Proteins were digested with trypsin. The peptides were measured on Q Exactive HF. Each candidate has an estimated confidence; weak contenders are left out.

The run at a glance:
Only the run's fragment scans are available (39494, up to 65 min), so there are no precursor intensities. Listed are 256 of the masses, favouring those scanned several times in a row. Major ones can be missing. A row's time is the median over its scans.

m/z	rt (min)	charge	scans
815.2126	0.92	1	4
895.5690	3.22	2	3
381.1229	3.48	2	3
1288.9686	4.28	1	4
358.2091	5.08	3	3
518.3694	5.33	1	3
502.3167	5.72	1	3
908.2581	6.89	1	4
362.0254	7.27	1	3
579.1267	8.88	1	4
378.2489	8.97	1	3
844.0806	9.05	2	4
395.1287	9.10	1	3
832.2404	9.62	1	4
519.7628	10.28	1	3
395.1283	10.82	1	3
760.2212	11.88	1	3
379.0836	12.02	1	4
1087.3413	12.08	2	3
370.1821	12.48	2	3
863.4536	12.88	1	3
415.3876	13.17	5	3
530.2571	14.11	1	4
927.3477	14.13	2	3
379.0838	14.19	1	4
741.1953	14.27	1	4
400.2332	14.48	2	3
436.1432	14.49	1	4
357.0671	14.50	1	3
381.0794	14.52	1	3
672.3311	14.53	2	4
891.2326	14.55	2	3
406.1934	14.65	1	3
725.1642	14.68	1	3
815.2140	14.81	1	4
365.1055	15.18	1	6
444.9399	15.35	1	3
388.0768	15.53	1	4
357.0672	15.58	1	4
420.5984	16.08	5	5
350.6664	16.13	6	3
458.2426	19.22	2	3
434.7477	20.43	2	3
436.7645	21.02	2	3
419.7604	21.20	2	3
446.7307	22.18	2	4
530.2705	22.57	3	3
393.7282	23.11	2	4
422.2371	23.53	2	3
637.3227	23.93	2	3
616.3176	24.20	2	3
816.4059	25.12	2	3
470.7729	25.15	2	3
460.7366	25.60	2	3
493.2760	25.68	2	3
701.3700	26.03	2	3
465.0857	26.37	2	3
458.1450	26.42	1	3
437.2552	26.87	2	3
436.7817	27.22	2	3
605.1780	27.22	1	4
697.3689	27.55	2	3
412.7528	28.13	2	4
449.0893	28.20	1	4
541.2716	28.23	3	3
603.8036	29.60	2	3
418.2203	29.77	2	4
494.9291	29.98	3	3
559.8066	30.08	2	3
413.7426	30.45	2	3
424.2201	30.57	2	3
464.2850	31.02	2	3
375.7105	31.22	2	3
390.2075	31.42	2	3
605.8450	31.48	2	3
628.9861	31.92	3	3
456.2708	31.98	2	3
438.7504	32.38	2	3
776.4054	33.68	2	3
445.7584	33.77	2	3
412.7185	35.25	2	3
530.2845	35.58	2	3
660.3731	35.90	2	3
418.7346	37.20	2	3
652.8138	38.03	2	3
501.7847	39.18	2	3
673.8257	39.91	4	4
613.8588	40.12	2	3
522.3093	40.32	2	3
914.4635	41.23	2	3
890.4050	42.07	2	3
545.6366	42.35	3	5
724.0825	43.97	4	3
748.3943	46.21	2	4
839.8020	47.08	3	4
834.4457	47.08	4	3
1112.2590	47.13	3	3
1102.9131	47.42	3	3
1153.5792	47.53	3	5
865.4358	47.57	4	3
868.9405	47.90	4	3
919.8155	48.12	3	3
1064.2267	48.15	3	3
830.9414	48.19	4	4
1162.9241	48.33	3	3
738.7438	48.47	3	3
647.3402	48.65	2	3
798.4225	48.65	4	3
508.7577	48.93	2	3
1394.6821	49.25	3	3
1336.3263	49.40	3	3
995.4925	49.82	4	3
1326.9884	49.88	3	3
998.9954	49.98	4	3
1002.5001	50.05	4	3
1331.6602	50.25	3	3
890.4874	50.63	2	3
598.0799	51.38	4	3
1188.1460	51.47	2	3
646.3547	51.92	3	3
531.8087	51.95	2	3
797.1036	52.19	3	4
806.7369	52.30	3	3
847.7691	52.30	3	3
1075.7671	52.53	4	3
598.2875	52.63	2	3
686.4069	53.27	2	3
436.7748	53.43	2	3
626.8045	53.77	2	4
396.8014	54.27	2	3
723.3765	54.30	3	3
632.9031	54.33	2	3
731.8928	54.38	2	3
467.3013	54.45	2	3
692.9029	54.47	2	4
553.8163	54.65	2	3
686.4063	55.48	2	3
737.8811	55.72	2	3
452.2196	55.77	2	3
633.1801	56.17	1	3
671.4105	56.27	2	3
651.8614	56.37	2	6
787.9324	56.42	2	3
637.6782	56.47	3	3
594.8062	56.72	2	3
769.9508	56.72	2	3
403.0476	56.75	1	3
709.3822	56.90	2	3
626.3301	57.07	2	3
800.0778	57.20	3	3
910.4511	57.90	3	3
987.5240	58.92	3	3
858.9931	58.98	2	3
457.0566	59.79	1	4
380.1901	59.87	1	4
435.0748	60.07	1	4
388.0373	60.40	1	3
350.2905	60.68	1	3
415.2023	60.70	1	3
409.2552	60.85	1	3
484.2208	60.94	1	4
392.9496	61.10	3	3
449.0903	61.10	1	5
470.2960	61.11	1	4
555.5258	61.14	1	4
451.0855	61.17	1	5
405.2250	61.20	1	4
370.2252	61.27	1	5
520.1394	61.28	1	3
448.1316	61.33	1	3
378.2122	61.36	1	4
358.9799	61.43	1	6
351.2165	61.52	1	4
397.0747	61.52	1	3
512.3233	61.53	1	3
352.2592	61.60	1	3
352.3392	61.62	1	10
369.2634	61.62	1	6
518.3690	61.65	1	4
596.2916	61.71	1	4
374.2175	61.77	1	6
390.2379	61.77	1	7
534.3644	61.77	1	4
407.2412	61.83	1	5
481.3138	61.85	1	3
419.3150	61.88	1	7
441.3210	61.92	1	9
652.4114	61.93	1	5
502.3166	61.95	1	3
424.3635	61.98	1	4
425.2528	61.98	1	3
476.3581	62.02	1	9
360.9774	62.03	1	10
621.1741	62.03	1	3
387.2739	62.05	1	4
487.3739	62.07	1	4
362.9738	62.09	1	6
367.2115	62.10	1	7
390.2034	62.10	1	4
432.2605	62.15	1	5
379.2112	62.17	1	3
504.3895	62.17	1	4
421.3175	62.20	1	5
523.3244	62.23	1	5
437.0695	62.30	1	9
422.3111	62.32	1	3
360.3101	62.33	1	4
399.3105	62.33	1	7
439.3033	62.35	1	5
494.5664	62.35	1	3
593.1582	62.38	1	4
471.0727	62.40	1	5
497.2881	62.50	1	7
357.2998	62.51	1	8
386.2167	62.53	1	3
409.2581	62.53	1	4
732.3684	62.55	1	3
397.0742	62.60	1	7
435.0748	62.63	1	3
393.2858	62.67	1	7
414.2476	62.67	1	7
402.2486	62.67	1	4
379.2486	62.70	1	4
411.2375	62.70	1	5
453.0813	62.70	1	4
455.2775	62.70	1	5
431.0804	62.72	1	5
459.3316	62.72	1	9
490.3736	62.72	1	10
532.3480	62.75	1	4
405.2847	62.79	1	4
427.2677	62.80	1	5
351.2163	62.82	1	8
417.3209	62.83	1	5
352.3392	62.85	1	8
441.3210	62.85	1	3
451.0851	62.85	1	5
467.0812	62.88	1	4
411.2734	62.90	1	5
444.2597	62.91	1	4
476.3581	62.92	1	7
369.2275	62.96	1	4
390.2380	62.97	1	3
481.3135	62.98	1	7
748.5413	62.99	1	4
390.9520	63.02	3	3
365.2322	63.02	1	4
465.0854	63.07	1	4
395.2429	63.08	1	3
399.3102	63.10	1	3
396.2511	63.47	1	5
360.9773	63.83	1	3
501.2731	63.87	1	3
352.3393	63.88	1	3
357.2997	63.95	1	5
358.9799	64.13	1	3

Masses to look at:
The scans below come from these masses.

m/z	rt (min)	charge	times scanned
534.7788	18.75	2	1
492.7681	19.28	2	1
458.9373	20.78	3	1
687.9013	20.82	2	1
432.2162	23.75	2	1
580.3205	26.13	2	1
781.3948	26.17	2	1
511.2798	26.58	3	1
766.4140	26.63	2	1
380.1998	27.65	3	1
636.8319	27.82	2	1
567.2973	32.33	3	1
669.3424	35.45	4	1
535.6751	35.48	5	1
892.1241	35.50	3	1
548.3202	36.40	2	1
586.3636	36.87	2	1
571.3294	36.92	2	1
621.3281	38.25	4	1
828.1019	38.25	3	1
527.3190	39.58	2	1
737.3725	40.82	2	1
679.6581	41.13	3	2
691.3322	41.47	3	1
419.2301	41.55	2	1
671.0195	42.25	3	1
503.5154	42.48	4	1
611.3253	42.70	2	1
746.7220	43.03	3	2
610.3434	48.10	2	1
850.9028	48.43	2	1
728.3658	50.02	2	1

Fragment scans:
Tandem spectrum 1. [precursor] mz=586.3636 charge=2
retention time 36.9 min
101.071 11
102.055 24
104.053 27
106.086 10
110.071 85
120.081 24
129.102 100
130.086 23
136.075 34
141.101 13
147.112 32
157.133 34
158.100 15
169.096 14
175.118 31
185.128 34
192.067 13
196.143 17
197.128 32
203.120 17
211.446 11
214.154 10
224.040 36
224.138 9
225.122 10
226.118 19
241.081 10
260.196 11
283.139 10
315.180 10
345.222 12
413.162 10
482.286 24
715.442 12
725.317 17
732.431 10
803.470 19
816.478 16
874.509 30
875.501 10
Annotation: 147.112 = y1 | 732.431 = y6 | 803.470 = y7 | 874.509 = y8 | 185.128 = b2 | 129.102 = y1-H2O | 130.086 = y1-NH3 | 157.133 = a2
ID: LAIAAASIWKK (prob. 99%)

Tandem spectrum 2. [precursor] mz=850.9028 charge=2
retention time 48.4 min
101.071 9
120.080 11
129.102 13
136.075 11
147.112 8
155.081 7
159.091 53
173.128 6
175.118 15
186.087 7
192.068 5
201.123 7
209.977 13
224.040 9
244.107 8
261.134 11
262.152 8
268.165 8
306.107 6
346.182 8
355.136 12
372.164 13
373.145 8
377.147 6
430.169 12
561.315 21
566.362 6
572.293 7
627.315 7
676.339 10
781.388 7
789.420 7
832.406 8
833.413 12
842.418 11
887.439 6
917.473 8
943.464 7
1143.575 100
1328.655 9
Annotation: 175.118 = y1 | 262.152 = y2 | 561.315 = y4 | 676.339 = y5 | 789.420 = y6 | 917.473 = y7 | 1143.575 = y9 | 572.293 = y9++ | 1328.655 = y11 | 373.145 = b3 | 430.169 = b4 | 627.315 = y10-H2O++ | 355.136 = b3-H2O | 173.128 = IS-CO internal | 186.087 = GQ internal | 201.123 = IS internal | 244.107 = WG internal | 372.164 = WGQ internal | 101.071 = immonium Q | 159.091 = immonium W
ID: GEWGQPEQLDWISR (prob. 99%)

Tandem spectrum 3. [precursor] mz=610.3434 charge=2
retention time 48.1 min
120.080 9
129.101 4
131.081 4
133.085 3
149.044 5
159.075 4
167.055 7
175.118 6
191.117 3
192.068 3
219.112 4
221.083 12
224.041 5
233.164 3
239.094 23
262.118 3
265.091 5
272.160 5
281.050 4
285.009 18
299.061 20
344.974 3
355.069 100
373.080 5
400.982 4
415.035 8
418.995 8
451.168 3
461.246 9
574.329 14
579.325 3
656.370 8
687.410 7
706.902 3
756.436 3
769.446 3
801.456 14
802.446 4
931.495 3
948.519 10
Annotation: 175.118 = y1 | 461.246 = y4 | 574.329 = y5 | 687.410 = y6 | 801.456 = y7 | 948.519 = y8 | 159.075 = b2 | 272.160 = b3 | 931.495 = y8-NH3 | 131.081 = a2 | 120.080 = immonium F
ID: SALFNLIASQR (prob. 99%)

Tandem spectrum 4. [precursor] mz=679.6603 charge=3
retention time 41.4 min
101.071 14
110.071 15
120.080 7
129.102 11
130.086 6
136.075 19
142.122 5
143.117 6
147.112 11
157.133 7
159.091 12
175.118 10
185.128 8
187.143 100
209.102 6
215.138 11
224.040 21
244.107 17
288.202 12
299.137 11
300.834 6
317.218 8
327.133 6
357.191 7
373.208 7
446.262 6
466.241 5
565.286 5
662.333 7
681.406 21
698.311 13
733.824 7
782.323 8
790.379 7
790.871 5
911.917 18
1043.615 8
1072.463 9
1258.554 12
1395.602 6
Annotation: 147.112 = y1 | 317.218 = y3 | 446.262 = y4 | 1072.463 = y9 | 1258.554 = y10 | 1395.602 = y11 | 698.311 = y11++ | 733.824 = y12++ | 790.379 = y13++ | 911.917 = y15++ | 215.138 = b2 | 129.102 = y1-H2O | 130.086 = y1-NH3 | 187.143 = a2 | 157.133 = IA-CO internal | 185.128 = IA internal | 209.102 = AH internal | 244.107 = GW internal | 357.191 = IGW internal | 110.071 = immonium H | 159.091 = immonium W
ID: TIGWIAHWNEMHDEGIK (prob. 99%)

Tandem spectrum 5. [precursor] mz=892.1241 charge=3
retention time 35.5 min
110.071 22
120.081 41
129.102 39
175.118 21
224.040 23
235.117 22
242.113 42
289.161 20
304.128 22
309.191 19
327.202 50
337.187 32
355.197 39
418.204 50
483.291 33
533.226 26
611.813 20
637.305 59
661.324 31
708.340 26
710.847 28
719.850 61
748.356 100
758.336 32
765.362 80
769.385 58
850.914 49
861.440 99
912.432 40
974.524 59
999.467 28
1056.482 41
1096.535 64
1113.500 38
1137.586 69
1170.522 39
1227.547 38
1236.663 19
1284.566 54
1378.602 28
Annotation: 175.118 = y1 | 289.161 = y3 | 418.204 = y4 | 533.226 = y5 | 661.324 = y6 | 748.356 = y7 | 861.440 = y8 | 974.524 = y9 | 1137.586 = y10 | 1236.663 = y11 | 1096.535 = y19++ | 242.113 = b3 | 355.197 = b4 | 483.291 = b5 | 611.813 = b11++ | 719.850 = b13++ | 769.385 = b14++ | 850.914 = b15++ | 337.187 = b4-H2O | 710.847 = b13-H2O++ | 327.202 = a4 | 235.117 = PH internal | 110.071 = immonium H | 120.081 = immonium F
ID: PGSIKPHTQFESEVYILSKDEGGR (prob. 99%)

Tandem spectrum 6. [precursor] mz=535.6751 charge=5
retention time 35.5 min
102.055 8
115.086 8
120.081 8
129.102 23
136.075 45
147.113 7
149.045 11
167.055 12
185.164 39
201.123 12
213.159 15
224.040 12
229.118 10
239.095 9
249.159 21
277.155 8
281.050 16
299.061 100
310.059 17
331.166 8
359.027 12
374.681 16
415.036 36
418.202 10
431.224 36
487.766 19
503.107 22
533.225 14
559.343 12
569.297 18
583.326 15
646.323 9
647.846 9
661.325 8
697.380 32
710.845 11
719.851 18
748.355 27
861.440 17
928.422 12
The same neutral mass as scan 5, in a different charge state and at about the same time. Shared peaks include scan 5's b13++, y4, y5, y6, y7 and y8.
Annotation: 418.202 = y4 | 533.225 = y5 | 661.325 = y6 | 331.166 = y6++ | 748.355 = y7 | 374.681 = y7++ | 861.440 = y8 | 431.224 = y8++ | 487.766 = y9++ | 569.297 = y10++ | 719.851 = b13++ | 646.323 = b12-H2O++ | 710.845 = b13-H2O++ | 102.055 = immonium E | 120.081 = immonium F | 136.075 = immonium Y
ID: PGSIKPHTQFESEVYILSKDEGGR (prob. 90%)

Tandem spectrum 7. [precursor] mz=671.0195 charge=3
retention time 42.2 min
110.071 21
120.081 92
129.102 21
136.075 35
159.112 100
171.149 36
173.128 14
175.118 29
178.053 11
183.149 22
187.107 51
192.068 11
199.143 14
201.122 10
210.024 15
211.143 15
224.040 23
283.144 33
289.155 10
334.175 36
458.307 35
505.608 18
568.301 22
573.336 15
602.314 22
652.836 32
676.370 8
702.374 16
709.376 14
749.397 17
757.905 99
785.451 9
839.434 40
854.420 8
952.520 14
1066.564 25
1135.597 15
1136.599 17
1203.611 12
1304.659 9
Annotation: 175.118 = y1 | 458.307 = y4 | 573.336 = y5 | 702.374 = y6 | 839.434 = y7 | 952.520 = y8 | 1066.564 = y9 | 1203.611 = y10 | 602.314 = y10++ | 1304.659 = y11 | 652.836 = y11++ | 709.376 = y12++ | 757.905 = y13++ | 187.107 = b2 | 334.175 = b3 | 749.397 = y13-NH3++ | 159.112 = a2 | 183.149 = PL-CO internal | 211.143 = PL internal | 110.071 = immonium H | 120.081 = immonium F | 136.075 = immonium Y
ID: SVFYPLTHNLHEDGILR (prob. 99%)

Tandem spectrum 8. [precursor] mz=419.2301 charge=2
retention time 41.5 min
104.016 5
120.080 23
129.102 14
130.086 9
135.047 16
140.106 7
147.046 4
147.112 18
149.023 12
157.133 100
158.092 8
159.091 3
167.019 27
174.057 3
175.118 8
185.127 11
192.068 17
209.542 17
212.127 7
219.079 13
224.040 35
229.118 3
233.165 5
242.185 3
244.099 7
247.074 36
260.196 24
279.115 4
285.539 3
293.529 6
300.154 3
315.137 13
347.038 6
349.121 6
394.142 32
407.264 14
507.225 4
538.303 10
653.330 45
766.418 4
Annotation: 147.112 = y1 | 260.196 = y2 | 407.264 = y3 | 538.303 = y4 | 653.330 = y5 | 766.418 = y6 | 185.127 = b2 | 300.154 = b3 | 129.102 = y1-H2O | 130.086 = y1-NH3 | 242.185 = y2-H2O | 157.133 = a2 | 219.079 = DM-CO internal | 229.118 = ID internal | 247.074 = DM internal | 279.115 = MF internal | 394.142 = DMF internal | 507.225 = IDMF internal | 120.080 = immonium F
ID: AIDMFLK (prob. 99%)

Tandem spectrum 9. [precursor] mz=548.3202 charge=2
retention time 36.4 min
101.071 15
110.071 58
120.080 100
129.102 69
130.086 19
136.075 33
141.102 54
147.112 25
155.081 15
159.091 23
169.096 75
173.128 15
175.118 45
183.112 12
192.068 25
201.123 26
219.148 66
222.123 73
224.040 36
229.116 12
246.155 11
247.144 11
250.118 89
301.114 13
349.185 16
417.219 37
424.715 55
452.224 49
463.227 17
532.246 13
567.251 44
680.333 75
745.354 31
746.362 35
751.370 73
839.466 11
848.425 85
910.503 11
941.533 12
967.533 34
Annotation: 175.118 = y1 | 839.466 = y7 | 910.503 = y8 | 967.533 = y9 | 169.096 = b2-NH3 | 120.080 = immonium F
ID: KGAASFFIVR (prob. 90%)
Looks chimeric with: VFPAIDYNR (2+), giving 247.144 = b2 | 452.224 = y3 | 567.251 = y4 | 680.333 = y5 | 751.370 = y6 | 848.425 = y7

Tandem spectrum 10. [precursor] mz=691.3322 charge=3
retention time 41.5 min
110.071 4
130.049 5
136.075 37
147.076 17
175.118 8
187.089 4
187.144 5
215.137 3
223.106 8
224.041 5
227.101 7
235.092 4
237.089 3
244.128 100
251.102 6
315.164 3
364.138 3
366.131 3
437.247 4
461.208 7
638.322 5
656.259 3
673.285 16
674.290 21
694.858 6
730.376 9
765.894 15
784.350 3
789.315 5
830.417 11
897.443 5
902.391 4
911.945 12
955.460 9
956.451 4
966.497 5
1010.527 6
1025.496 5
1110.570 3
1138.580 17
Annotation: none
ID: unknown

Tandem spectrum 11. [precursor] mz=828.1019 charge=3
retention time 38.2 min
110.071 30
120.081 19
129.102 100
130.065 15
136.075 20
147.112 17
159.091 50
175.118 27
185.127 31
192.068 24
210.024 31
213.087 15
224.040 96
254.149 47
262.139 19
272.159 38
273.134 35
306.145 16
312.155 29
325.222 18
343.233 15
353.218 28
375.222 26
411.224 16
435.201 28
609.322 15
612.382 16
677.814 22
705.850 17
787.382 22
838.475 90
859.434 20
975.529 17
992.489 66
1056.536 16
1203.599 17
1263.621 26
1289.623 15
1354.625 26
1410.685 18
Annotation: 175.118 = y1 | 612.382 = y6 | 838.475 = y8 | 975.529 = y9 | 1263.621 = y12 | 1410.685 = y13 | 705.850 = y13++ | 787.382 = y14++ | 992.489 = y18++ | 1056.536 = y19++ | 185.127 = b2 | 272.159 = b3 | 411.224 = y8-NH3++ | 254.149 = b3-H2O | 353.218 = b4-H2O | 213.087 = PD internal | 312.155 = PDV internal | 325.222 = VKP internal | 110.071 = immonium H | 120.081 = immonium F | 136.075 = immonium Y
ID: IASVKPDVVYFGGC[+71.0371]HPEAGPLVR (prob. 90%)

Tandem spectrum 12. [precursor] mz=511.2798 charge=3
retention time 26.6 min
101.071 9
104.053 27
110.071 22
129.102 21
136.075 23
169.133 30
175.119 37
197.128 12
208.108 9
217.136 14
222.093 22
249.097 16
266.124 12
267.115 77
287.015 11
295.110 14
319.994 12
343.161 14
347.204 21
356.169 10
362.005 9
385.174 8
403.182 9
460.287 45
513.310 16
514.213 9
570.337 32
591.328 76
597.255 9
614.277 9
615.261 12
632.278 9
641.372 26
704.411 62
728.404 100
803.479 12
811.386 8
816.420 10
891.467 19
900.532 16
Annotation: 175.119 = y1 | 347.204 = y3 | 460.287 = y4 | 591.328 = y5 | 704.411 = y6 | 803.479 = y7 | 900.532 = y8 | 266.124 = b2 | 403.182 = b3 | 249.097 = b2-NH3 | 385.174 = b3-H2O | 514.213 = b4-NH3 | 614.277 = b5-H2O | 615.261 = b5-NH3 | 356.169 = b6-H2O++ | 811.386 = b7-NH3 | 101.071 = a1 | 169.133 = PV-CO internal | 197.128 = PV internal | 104.053 = immonium M | 110.071 = immonium H
ID: QHHQTPVIMLTAR (prob. 90%)
Looks chimeric with: MYSAGPAGIR (2+), giving 295.110 = b2 | 513.310 = y5 | 570.337 = y6 | 641.372 = y7 | 728.404 = y8 | 891.467 = y9

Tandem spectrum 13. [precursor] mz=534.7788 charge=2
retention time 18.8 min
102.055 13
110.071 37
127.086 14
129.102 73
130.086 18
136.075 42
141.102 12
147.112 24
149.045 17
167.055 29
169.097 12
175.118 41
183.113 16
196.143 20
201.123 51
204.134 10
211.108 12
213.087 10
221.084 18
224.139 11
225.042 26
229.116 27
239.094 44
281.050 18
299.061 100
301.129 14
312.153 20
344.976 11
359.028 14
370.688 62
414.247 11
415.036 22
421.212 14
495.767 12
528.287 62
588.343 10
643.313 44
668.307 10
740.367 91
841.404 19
Annotation: none
ID: no peptide assigned

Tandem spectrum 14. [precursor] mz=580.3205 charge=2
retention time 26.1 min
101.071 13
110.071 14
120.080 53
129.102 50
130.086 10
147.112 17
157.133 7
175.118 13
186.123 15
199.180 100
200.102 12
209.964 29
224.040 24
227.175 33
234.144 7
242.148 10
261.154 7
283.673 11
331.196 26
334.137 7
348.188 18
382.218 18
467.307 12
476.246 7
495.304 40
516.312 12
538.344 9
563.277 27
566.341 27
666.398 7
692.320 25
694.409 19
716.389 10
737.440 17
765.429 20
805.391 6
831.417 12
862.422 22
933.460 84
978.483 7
Annotation: 147.112 = y1 | 261.154 = y3 | 348.188 = y4 | 476.246 = y5 | 563.277 = y6 | 692.320 = y7 | 805.391 = y8 | 862.422 = y9 | 933.460 = y10 | 227.175 = b2 | 129.102 = y1-H2O | 130.086 = y1-NH3 | 186.123 = y2-H2O | 199.180 = a2 | 242.148 = IAG internal | 101.071 = immonium Q
ID: IIAGLESQSGGK (prob. 99%)

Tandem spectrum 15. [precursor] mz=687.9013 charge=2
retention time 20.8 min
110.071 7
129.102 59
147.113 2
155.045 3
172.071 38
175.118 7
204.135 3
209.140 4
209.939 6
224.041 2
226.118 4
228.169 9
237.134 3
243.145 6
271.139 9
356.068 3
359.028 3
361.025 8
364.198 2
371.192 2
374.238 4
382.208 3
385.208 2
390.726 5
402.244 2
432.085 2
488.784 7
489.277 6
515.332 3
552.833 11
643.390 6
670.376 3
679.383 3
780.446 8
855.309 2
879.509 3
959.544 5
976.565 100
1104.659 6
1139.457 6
Annotation: 175.118 = y1 | 402.244 = y3 | 515.332 = y4 | 643.390 = y5 | 780.446 = y6 | 390.726 = y6++ | 879.509 = y7 | 976.565 = y8 | 488.784 = y8++ | 1104.659 = y9 | 552.833 = y9++ | 172.071 = b2 | 271.139 = b3 | 959.544 = y8-NH3 | 155.045 = b2-NH3 | 382.208 = b4-NH3 | 243.145 = a3 | 679.383 = prec-NH3++ | 209.140 = VH-CO internal | 228.169 = VK internal | 237.134 = VH internal | 110.071 = immonium H
ID: GNVKPVHQLLNR (prob. 99%)

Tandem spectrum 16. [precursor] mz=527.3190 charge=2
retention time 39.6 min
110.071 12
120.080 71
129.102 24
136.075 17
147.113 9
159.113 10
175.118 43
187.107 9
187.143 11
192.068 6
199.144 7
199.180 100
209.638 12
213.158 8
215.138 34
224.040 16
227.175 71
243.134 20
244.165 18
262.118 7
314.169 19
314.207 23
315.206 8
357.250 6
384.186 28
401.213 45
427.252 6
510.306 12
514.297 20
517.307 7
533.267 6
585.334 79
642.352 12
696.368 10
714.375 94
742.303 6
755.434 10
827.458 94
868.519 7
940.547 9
Annotation: 175.118 = y1 | 401.213 = y3 | 514.297 = y4 | 585.334 = y5 | 714.375 = y6 | 827.458 = y7 | 940.547 = y8 | 227.175 = b2 | 384.186 = y3-NH3 | 696.368 = y6-H2O | 199.180 = a2 | 215.138 = IE-CO internal | 243.134 = IE internal | 314.169 = IEA internal | 427.252 = LIEA internal
ID: LLIEAIPER (prob. 99%)

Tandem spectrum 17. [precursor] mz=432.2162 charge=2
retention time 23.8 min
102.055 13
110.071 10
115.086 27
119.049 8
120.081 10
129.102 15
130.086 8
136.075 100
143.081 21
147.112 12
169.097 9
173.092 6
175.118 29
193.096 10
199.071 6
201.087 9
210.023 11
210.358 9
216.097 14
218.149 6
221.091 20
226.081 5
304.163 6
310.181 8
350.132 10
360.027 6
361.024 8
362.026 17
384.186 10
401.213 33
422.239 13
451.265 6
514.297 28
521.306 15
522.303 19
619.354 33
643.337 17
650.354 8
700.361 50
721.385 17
Annotation: 175.118 = y1 | 304.163 = y2 | 401.213 = y3 | 514.297 = y4 | 643.337 = y5 | 700.361 = y6 | 221.091 = b2 | 350.132 = b3 | 384.186 = y3-NH3 | 193.096 = a2 | 102.055 = immonium E | 136.075 = immonium Y
ID: YGELPER (prob. 99%)

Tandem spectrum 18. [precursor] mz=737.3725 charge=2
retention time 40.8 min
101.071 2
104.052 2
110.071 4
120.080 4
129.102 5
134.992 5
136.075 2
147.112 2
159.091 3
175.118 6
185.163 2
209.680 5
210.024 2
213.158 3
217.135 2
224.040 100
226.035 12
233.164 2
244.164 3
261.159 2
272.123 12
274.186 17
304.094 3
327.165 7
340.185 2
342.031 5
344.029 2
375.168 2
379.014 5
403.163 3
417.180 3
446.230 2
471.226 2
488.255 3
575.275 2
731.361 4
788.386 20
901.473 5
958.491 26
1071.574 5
Annotation: 175.118 = y1 | 274.186 = y2 | 446.230 = y4 | 575.275 = y5 | 731.361 = y7 | 788.386 = y8 | 901.473 = y9 | 958.491 = y10 | 1071.574 = y11 | 272.123 = b3 | 403.163 = b4 | 129.102 = a2 | 375.168 = a4 | 304.094 = GDM internal | 417.180 = GDMI internal | 104.052 = immonium M
ID: VGDMIGIGGVEGDVR (prob. 99%)

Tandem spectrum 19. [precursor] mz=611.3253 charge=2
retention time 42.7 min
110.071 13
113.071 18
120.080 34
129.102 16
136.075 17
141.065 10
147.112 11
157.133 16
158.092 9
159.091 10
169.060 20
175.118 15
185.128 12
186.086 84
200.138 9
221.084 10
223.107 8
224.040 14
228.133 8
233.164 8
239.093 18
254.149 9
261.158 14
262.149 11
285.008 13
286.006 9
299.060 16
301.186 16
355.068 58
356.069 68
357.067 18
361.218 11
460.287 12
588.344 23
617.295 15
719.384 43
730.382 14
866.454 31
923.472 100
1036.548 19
Annotation: 175.118 = y1 | 262.149 = y2 | 361.218 = y3 | 460.287 = y4 | 588.344 = y5 | 719.384 = y6 | 866.454 = y7 | 923.472 = y8 | 1036.548 = y9 | 186.086 = b2 | 169.060 = b2-NH3 | 158.092 = a2 | 200.138 = NI-CO internal | 228.133 = NI internal | 120.080 = immonium F
ID: ANIGFMQVVSR (prob. 99%)

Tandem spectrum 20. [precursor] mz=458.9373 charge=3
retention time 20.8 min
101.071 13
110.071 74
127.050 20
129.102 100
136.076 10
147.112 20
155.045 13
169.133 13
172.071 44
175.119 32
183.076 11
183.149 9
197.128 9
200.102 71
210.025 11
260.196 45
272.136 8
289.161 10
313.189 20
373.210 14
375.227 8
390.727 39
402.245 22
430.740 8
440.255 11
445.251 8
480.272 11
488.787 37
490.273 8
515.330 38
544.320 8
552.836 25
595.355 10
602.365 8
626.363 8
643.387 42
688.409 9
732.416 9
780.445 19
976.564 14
Same neutral mass as scan 15, at another charge and at about the same time. Recurring here: scan 15's y3, y4, y5, y6, y6++, y8, y8++ and y9++.
Annotation: 175.119 = y1 | 289.161 = y2 | 402.245 = y3 | 515.330 = y4 | 643.387 = y5 | 780.445 = y6 | 390.727 = y6++ | 976.564 = y8 | 488.787 = y8++ | 552.836 = y9++ | 602.365 = y10++ | 172.071 = b2 | 595.355 = b6 | 732.416 = b7 | 430.740 = b8++ | 272.136 = y2-NH3 | 626.363 = y5-NH3 | 480.272 = y8-NH3++ | 544.320 = y9-NH3++ | 155.045 = b2-NH3 | 169.133 = PV-CO internal | 197.128 = PV internal | 688.409 = PVHQLL internal | 101.071 = immonium Q | 110.071 = immonium H
ID: GNVKPVHQLLNR (prob. 99%)

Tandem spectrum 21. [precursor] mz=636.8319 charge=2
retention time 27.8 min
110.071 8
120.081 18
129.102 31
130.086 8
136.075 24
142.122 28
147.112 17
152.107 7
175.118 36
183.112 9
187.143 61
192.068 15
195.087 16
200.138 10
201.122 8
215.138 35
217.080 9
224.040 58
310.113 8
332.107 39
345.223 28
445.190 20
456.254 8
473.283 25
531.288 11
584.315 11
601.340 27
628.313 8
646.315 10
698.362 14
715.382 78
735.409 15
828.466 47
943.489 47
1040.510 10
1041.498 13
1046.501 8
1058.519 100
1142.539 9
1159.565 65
Annotation: 175.118 = y1 | 345.223 = y3 | 473.283 = y4 | 601.340 = y5 | 715.382 = y6 | 828.466 = y7 | 943.489 = y8 | 1058.519 = y9 | 1159.565 = y10 | 215.138 = b2 | 445.190 = b4 | 456.254 = y4-NH3 | 584.315 = y5-NH3 | 698.362 = y6-NH3 | 1040.510 = y9-H2O | 1041.498 = y9-NH3 | 1142.539 = y10-NH3 | 187.143 = a2 | 628.313 = prec-NH3++ | 217.080 = TD internal | 332.107 = TDD internal
ID: ITDDLNQQGLR (prob. 99%)

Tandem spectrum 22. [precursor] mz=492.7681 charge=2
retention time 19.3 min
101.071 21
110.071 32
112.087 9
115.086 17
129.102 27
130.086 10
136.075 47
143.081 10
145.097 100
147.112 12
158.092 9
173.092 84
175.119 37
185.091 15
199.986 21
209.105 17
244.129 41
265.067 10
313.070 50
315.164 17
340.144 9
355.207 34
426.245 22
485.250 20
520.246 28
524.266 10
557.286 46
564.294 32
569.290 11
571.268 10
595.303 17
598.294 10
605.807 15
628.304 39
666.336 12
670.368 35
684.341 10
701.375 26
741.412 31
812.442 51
Annotation: 147.112 = y1 | 355.207 = y3 | 426.245 = y4 | 557.286 = y5 | 670.368 = y6 | 741.412 = y7 | 812.442 = y8 | 173.092 = b2 | 244.129 = b3 | 315.164 = b4 | 129.102 = y1-H2O | 130.086 = y1-NH3 | 145.097 = a2 | 115.086 = AA-CO internal | 143.081 = AA internal | 209.105 = AH internal | 340.144 = MAH internal | 110.071 = immonium H
ID: TAAAIMAHAK (prob. 99%)

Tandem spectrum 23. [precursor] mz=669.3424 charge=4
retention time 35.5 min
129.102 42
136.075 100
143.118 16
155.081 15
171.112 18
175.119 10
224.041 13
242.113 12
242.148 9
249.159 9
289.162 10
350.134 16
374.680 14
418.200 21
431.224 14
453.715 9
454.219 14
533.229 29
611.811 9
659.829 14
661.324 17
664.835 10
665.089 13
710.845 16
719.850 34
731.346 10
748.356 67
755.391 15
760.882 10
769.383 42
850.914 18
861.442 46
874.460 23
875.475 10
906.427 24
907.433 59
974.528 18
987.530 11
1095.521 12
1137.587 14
Same neutral mass as scan 6, at another charge and at about the same time. Shared peaks include that scan's b13++, y4, y5, y6, y7, y7++, y8 and y8++.
Annotation: 175.119 = y1 | 289.162 = y3 | 418.200 = y4 | 533.229 = y5 | 661.324 = y6 | 748.356 = y7 | 374.680 = y7++ | 861.442 = y8 | 431.224 = y8++ | 974.528 = y9 | 1137.587 = y10 | 155.081 = b2 | 242.113 = b3 | 242.148 = b5++ | 611.811 = b11++ | 719.850 = b13++ | 769.383 = b14++ | 850.914 = b15++ | 710.845 = b13-H2O++ | 664.835 = prec-H2O++++ | 665.089 = prec-NH3++++ | 136.075 = immonium Y
ID: PGSIKPHTQFESEVYILSKDEGGR (prob. 99%)

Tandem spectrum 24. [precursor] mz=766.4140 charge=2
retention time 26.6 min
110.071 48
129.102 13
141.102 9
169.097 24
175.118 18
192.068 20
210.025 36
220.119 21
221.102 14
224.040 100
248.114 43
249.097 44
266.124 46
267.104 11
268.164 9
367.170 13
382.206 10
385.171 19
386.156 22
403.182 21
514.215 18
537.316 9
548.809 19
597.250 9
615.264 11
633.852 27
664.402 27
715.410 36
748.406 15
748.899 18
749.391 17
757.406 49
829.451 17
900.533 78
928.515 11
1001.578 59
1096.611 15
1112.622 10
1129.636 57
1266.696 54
Same neutral mass as scan 12, in a different charge state and at about the same time. Shared peaks include scan 12's b2, b3, y1 and y8.
Annotation: 175.118 = y1 | 900.533 = y8 | 1001.578 = y9 | 1129.636 = y10 | 1266.696 = y11 | 633.852 = y11++ | 266.124 = b2 | 403.182 = b3 | 248.114 = b2-H2O | 249.097 = b2-NH3 | 385.171 = b3-H2O | 386.156 = b3-NH3 | 514.215 = b4-NH3 | 615.264 = b5-NH3 | 757.406 = prec-H2O++ | 367.170 = HQT internal | 110.071 = immonium H
ID: QHHQTPVIMLTAR (prob. 90%)

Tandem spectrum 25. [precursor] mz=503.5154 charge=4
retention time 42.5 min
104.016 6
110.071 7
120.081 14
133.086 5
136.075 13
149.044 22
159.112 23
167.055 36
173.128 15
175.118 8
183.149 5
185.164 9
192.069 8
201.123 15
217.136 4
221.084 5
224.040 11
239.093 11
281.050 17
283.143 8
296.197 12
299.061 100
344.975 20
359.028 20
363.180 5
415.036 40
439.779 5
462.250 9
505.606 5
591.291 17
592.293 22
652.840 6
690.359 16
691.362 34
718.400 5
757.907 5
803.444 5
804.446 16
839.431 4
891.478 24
The same neutral mass as scan 7, at another charge and at about the same time. Recurring here: that scan's y1, y7, y11++ and y13++.
Annotation: 175.118 = y1 | 839.431 = y7 | 652.840 = y11++ | 757.907 = y13++ | 505.606 = y13+++ | 159.112 = a2 | 110.071 = immonium H | 120.081 = immonium F | 136.075 = immonium Y
ID: SVFYPLTHNLHEDGILR (prob. 90%)
Looks chimeric with: ISIVEVMGR (2+), giving 201.123 = b2 | 363.180 = y3 | 462.250 = y4 | 591.291 = y5 | 690.359 = y6 | 803.444 = y7

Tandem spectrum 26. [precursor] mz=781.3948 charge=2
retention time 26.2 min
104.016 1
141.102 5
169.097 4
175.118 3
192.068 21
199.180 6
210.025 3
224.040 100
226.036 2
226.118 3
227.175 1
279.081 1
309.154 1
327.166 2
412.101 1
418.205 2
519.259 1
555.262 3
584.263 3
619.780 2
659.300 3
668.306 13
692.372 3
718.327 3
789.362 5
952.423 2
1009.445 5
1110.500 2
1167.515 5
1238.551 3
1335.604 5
Annotation: 175.118 = y1 | 418.205 = y3 | 555.262 = y4 | 718.327 = y5 | 789.362 = y6 | 952.423 = y7 | 1009.445 = y8 | 1110.500 = y9 | 1167.515 = y10 | 584.263 = y10++ | 1238.551 = y11 | 619.780 = y11++ | 1335.604 = y12 | 668.306 = y12++ | 227.175 = b2 | 659.300 = y12-H2O++ | 199.180 = a2 | 226.118 = PAG internal | 327.166 = PAGT internal
ID: LIPAGTGYAYHQDR (prob. 99%)

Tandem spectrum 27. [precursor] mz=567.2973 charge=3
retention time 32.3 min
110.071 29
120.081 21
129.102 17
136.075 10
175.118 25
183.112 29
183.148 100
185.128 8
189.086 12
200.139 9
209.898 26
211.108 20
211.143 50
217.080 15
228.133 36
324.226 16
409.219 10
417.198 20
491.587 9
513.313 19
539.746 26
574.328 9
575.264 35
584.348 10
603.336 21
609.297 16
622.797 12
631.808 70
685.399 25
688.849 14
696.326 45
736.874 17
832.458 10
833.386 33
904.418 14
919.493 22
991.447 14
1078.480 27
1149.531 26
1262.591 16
Annotation: 175.118 = y1 | 409.219 = y3 | 609.297 = y5 | 696.326 = y6 | 833.386 = y7 | 417.198 = y7++ | 904.418 = y8 | 991.447 = y9 | 1078.480 = y10 | 539.746 = y10++ | 1149.531 = y11 | 575.264 = y11++ | 1262.591 = y12 | 631.808 = y12++ | 736.874 = y14++ | 491.587 = y14+++ | 228.133 = b2 | 622.797 = y12-H2O++ | 211.108 = b2-NH3 | 200.139 = a2 | 183.148 = PI-CO internal | 185.128 = LA internal | 211.143 = PI internal | 324.226 = PIL internal | 110.071 = immonium H | 136.075 = immonium Y
ID: LNPILASSAHSAEAYR (prob. 99%)

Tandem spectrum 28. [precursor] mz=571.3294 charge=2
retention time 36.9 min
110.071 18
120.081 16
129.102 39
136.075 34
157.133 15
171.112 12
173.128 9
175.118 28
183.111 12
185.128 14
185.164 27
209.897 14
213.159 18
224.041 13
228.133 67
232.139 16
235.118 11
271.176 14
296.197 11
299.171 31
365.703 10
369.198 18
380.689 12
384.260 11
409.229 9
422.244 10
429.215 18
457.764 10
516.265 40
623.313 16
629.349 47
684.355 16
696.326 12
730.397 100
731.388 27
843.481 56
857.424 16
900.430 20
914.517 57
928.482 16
Annotation: 175.118 = y1 | 232.139 = y2 | 369.198 = y3 | 516.265 = y4 | 629.349 = y5 | 730.397 = y6 | 365.703 = y6++ | 843.481 = y7 | 422.244 = y7++ | 914.517 = y8 | 457.764 = y8++ | 228.133 = b3 | 299.171 = b4 | 271.176 = a4 | 157.133 = AL-CO internal | 171.112 = VA internal | 185.128 = AL internal | 110.071 = immonium H | 120.081 = immonium F
ID: AGVALTLFHGR (prob. 99%)

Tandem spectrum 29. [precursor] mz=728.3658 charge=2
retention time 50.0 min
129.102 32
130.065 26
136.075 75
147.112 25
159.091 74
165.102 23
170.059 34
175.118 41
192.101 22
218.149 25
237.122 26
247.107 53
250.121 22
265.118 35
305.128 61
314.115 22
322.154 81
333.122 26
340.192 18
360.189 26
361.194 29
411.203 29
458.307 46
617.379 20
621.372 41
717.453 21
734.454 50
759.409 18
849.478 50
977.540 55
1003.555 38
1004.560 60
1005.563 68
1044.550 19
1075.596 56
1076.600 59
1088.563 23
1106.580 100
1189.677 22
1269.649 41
Annotation: 175.118 = y1 | 458.307 = y4 | 621.372 = y5 | 734.454 = y6 | 849.478 = y7 | 977.540 = y8 | 1106.580 = y9 | 1269.649 = y10 | 1088.563 = y9-H2O | 322.154 = a2 | 136.075 = immonium Y | 159.091 = immonium W
ID: WYEQDLYGIIR (prob. 99%)

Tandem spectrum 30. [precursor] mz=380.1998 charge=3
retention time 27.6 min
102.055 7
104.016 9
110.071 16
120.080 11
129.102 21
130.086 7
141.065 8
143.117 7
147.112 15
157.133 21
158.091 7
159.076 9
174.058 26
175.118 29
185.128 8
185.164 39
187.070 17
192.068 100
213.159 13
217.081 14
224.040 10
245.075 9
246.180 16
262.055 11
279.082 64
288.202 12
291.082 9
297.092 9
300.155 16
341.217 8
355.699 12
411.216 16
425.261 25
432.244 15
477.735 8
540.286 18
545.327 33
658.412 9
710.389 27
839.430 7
Annotation: 175.118 = y1 | 288.202 = y2 | 425.261 = y3 | 540.286 = y4 | 710.389 = y6 | 355.699 = y6++ | 839.430 = y7 | 477.735 = y8++ | 185.128 = b2 | 300.155 = b3 | 158.091 = y1-NH3 | 411.216 = y7-H2O++ | 157.133 = a2 | 102.055 = immonium E | 110.071 = immonium H
ID: LADEGLDHLR (prob. 99%)

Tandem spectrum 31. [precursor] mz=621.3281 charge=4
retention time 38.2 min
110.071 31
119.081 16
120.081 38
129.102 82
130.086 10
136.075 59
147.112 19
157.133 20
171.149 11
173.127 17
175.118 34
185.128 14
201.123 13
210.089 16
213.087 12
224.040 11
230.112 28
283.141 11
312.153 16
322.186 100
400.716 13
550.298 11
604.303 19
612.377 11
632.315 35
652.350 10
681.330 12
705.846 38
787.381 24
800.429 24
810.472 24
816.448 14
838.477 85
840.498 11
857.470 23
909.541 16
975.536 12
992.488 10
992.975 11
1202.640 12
Same neutral mass as scan 11, in a different charge state and at about the same time. Recurring here: scan 11's b2, y1, y6, y8, y9, y13++, y14++ and y18++.
Annotation: 175.118 = y1 | 612.377 = y6 | 838.477 = y8 | 975.536 = y9 | 632.315 = y12++ | 705.846 = y13++ | 787.381 = y14++ | 992.488 = y18++ | 185.128 = b2 | 810.472 = b8 | 909.541 = b9 | 1202.640 = b11-NH3 | 157.133 = a2 | 213.087 = PD internal | 312.153 = PDV internal | 110.071 = immonium H | 120.081 = immonium F | 136.075 = immonium Y
ID: IASVKPDVVYFGGC[+71.0371]HPEAGPLVR (prob. 90%)

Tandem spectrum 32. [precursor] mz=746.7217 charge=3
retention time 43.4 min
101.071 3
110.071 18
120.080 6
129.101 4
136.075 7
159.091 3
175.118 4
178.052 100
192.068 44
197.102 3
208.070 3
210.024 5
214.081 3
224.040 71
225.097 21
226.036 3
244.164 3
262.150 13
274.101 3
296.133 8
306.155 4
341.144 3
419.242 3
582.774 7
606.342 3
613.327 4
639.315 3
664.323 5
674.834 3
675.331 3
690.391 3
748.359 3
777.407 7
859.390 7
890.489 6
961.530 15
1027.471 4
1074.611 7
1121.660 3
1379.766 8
Annotation: 175.118 = y1 | 262.150 = y2 | 664.323 = y6 | 777.407 = y7 | 890.489 = y8 | 961.530 = y9 | 1074.611 = y10 | 606.342 = y11++ | 1379.766 = y13 | 225.097 = b2 | 296.133 = b3 | 859.390 = b8 | 1027.471 = b10 | 582.774 = b11++ | 639.315 = b12++ | 674.834 = b13++ | 197.102 = a2 | 306.155 = PAH internal | 419.242 = IPAH internal | 110.071 = immonium H | 120.080 = immonium F | 675.331 = b13++ isotope
ID: SHASSEFIPAHIAILTVSDSR (prob. 99%)

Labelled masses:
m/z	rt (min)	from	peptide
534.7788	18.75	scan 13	unassigned
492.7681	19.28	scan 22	TAAAIMAHAK
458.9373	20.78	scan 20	GNVKPVHQLLNR
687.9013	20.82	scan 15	GNVKPVHQLLNR
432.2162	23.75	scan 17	YGELPER
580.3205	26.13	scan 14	IIAGLESQSGGK
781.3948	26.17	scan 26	LIPAGTGYAYHQDR
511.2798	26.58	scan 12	QHHQTPVIMLTAR
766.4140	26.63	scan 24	QHHQTPVIMLTAR
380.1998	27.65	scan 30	LADEGLDHLR
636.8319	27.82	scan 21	ITDDLNQQGLR
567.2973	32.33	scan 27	LNPILASSAHSAEAYR
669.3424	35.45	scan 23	PGSIKPHTQFESEVYILSKDEGGR
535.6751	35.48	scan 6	PGSIKPHTQFESEVYILSKDEGGR
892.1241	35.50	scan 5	PGSIKPHTQFESEVYILSKDEGGR
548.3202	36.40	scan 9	KGAASFFIVR
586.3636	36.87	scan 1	LAIAAASIWKK
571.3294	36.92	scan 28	AGVALTLFHGR
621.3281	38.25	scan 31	IASVKPDVVYFGGC[+71.0371]HPEAGPLVR
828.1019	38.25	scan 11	IASVKPDVVYFGGC[+71.0371]HPEAGPLVR
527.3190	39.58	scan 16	LLIEAIPER
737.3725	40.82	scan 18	VGDMIGIGGVEGDVR
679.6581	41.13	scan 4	TIGWIAHWNEMHDEGIK
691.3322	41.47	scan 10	unassigned
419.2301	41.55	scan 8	AIDMFLK
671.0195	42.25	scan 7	SVFYPLTHNLHEDGILR
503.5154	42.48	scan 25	SVFYPLTHNLHEDGILR
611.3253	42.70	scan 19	ANIGFMQVVSR
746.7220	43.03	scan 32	SHASSEFIPAHIAILTVSDSR
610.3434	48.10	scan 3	SALFNLIASQR
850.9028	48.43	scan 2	GEWGQPEQLDWISR
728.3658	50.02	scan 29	WYEQDLYGIIR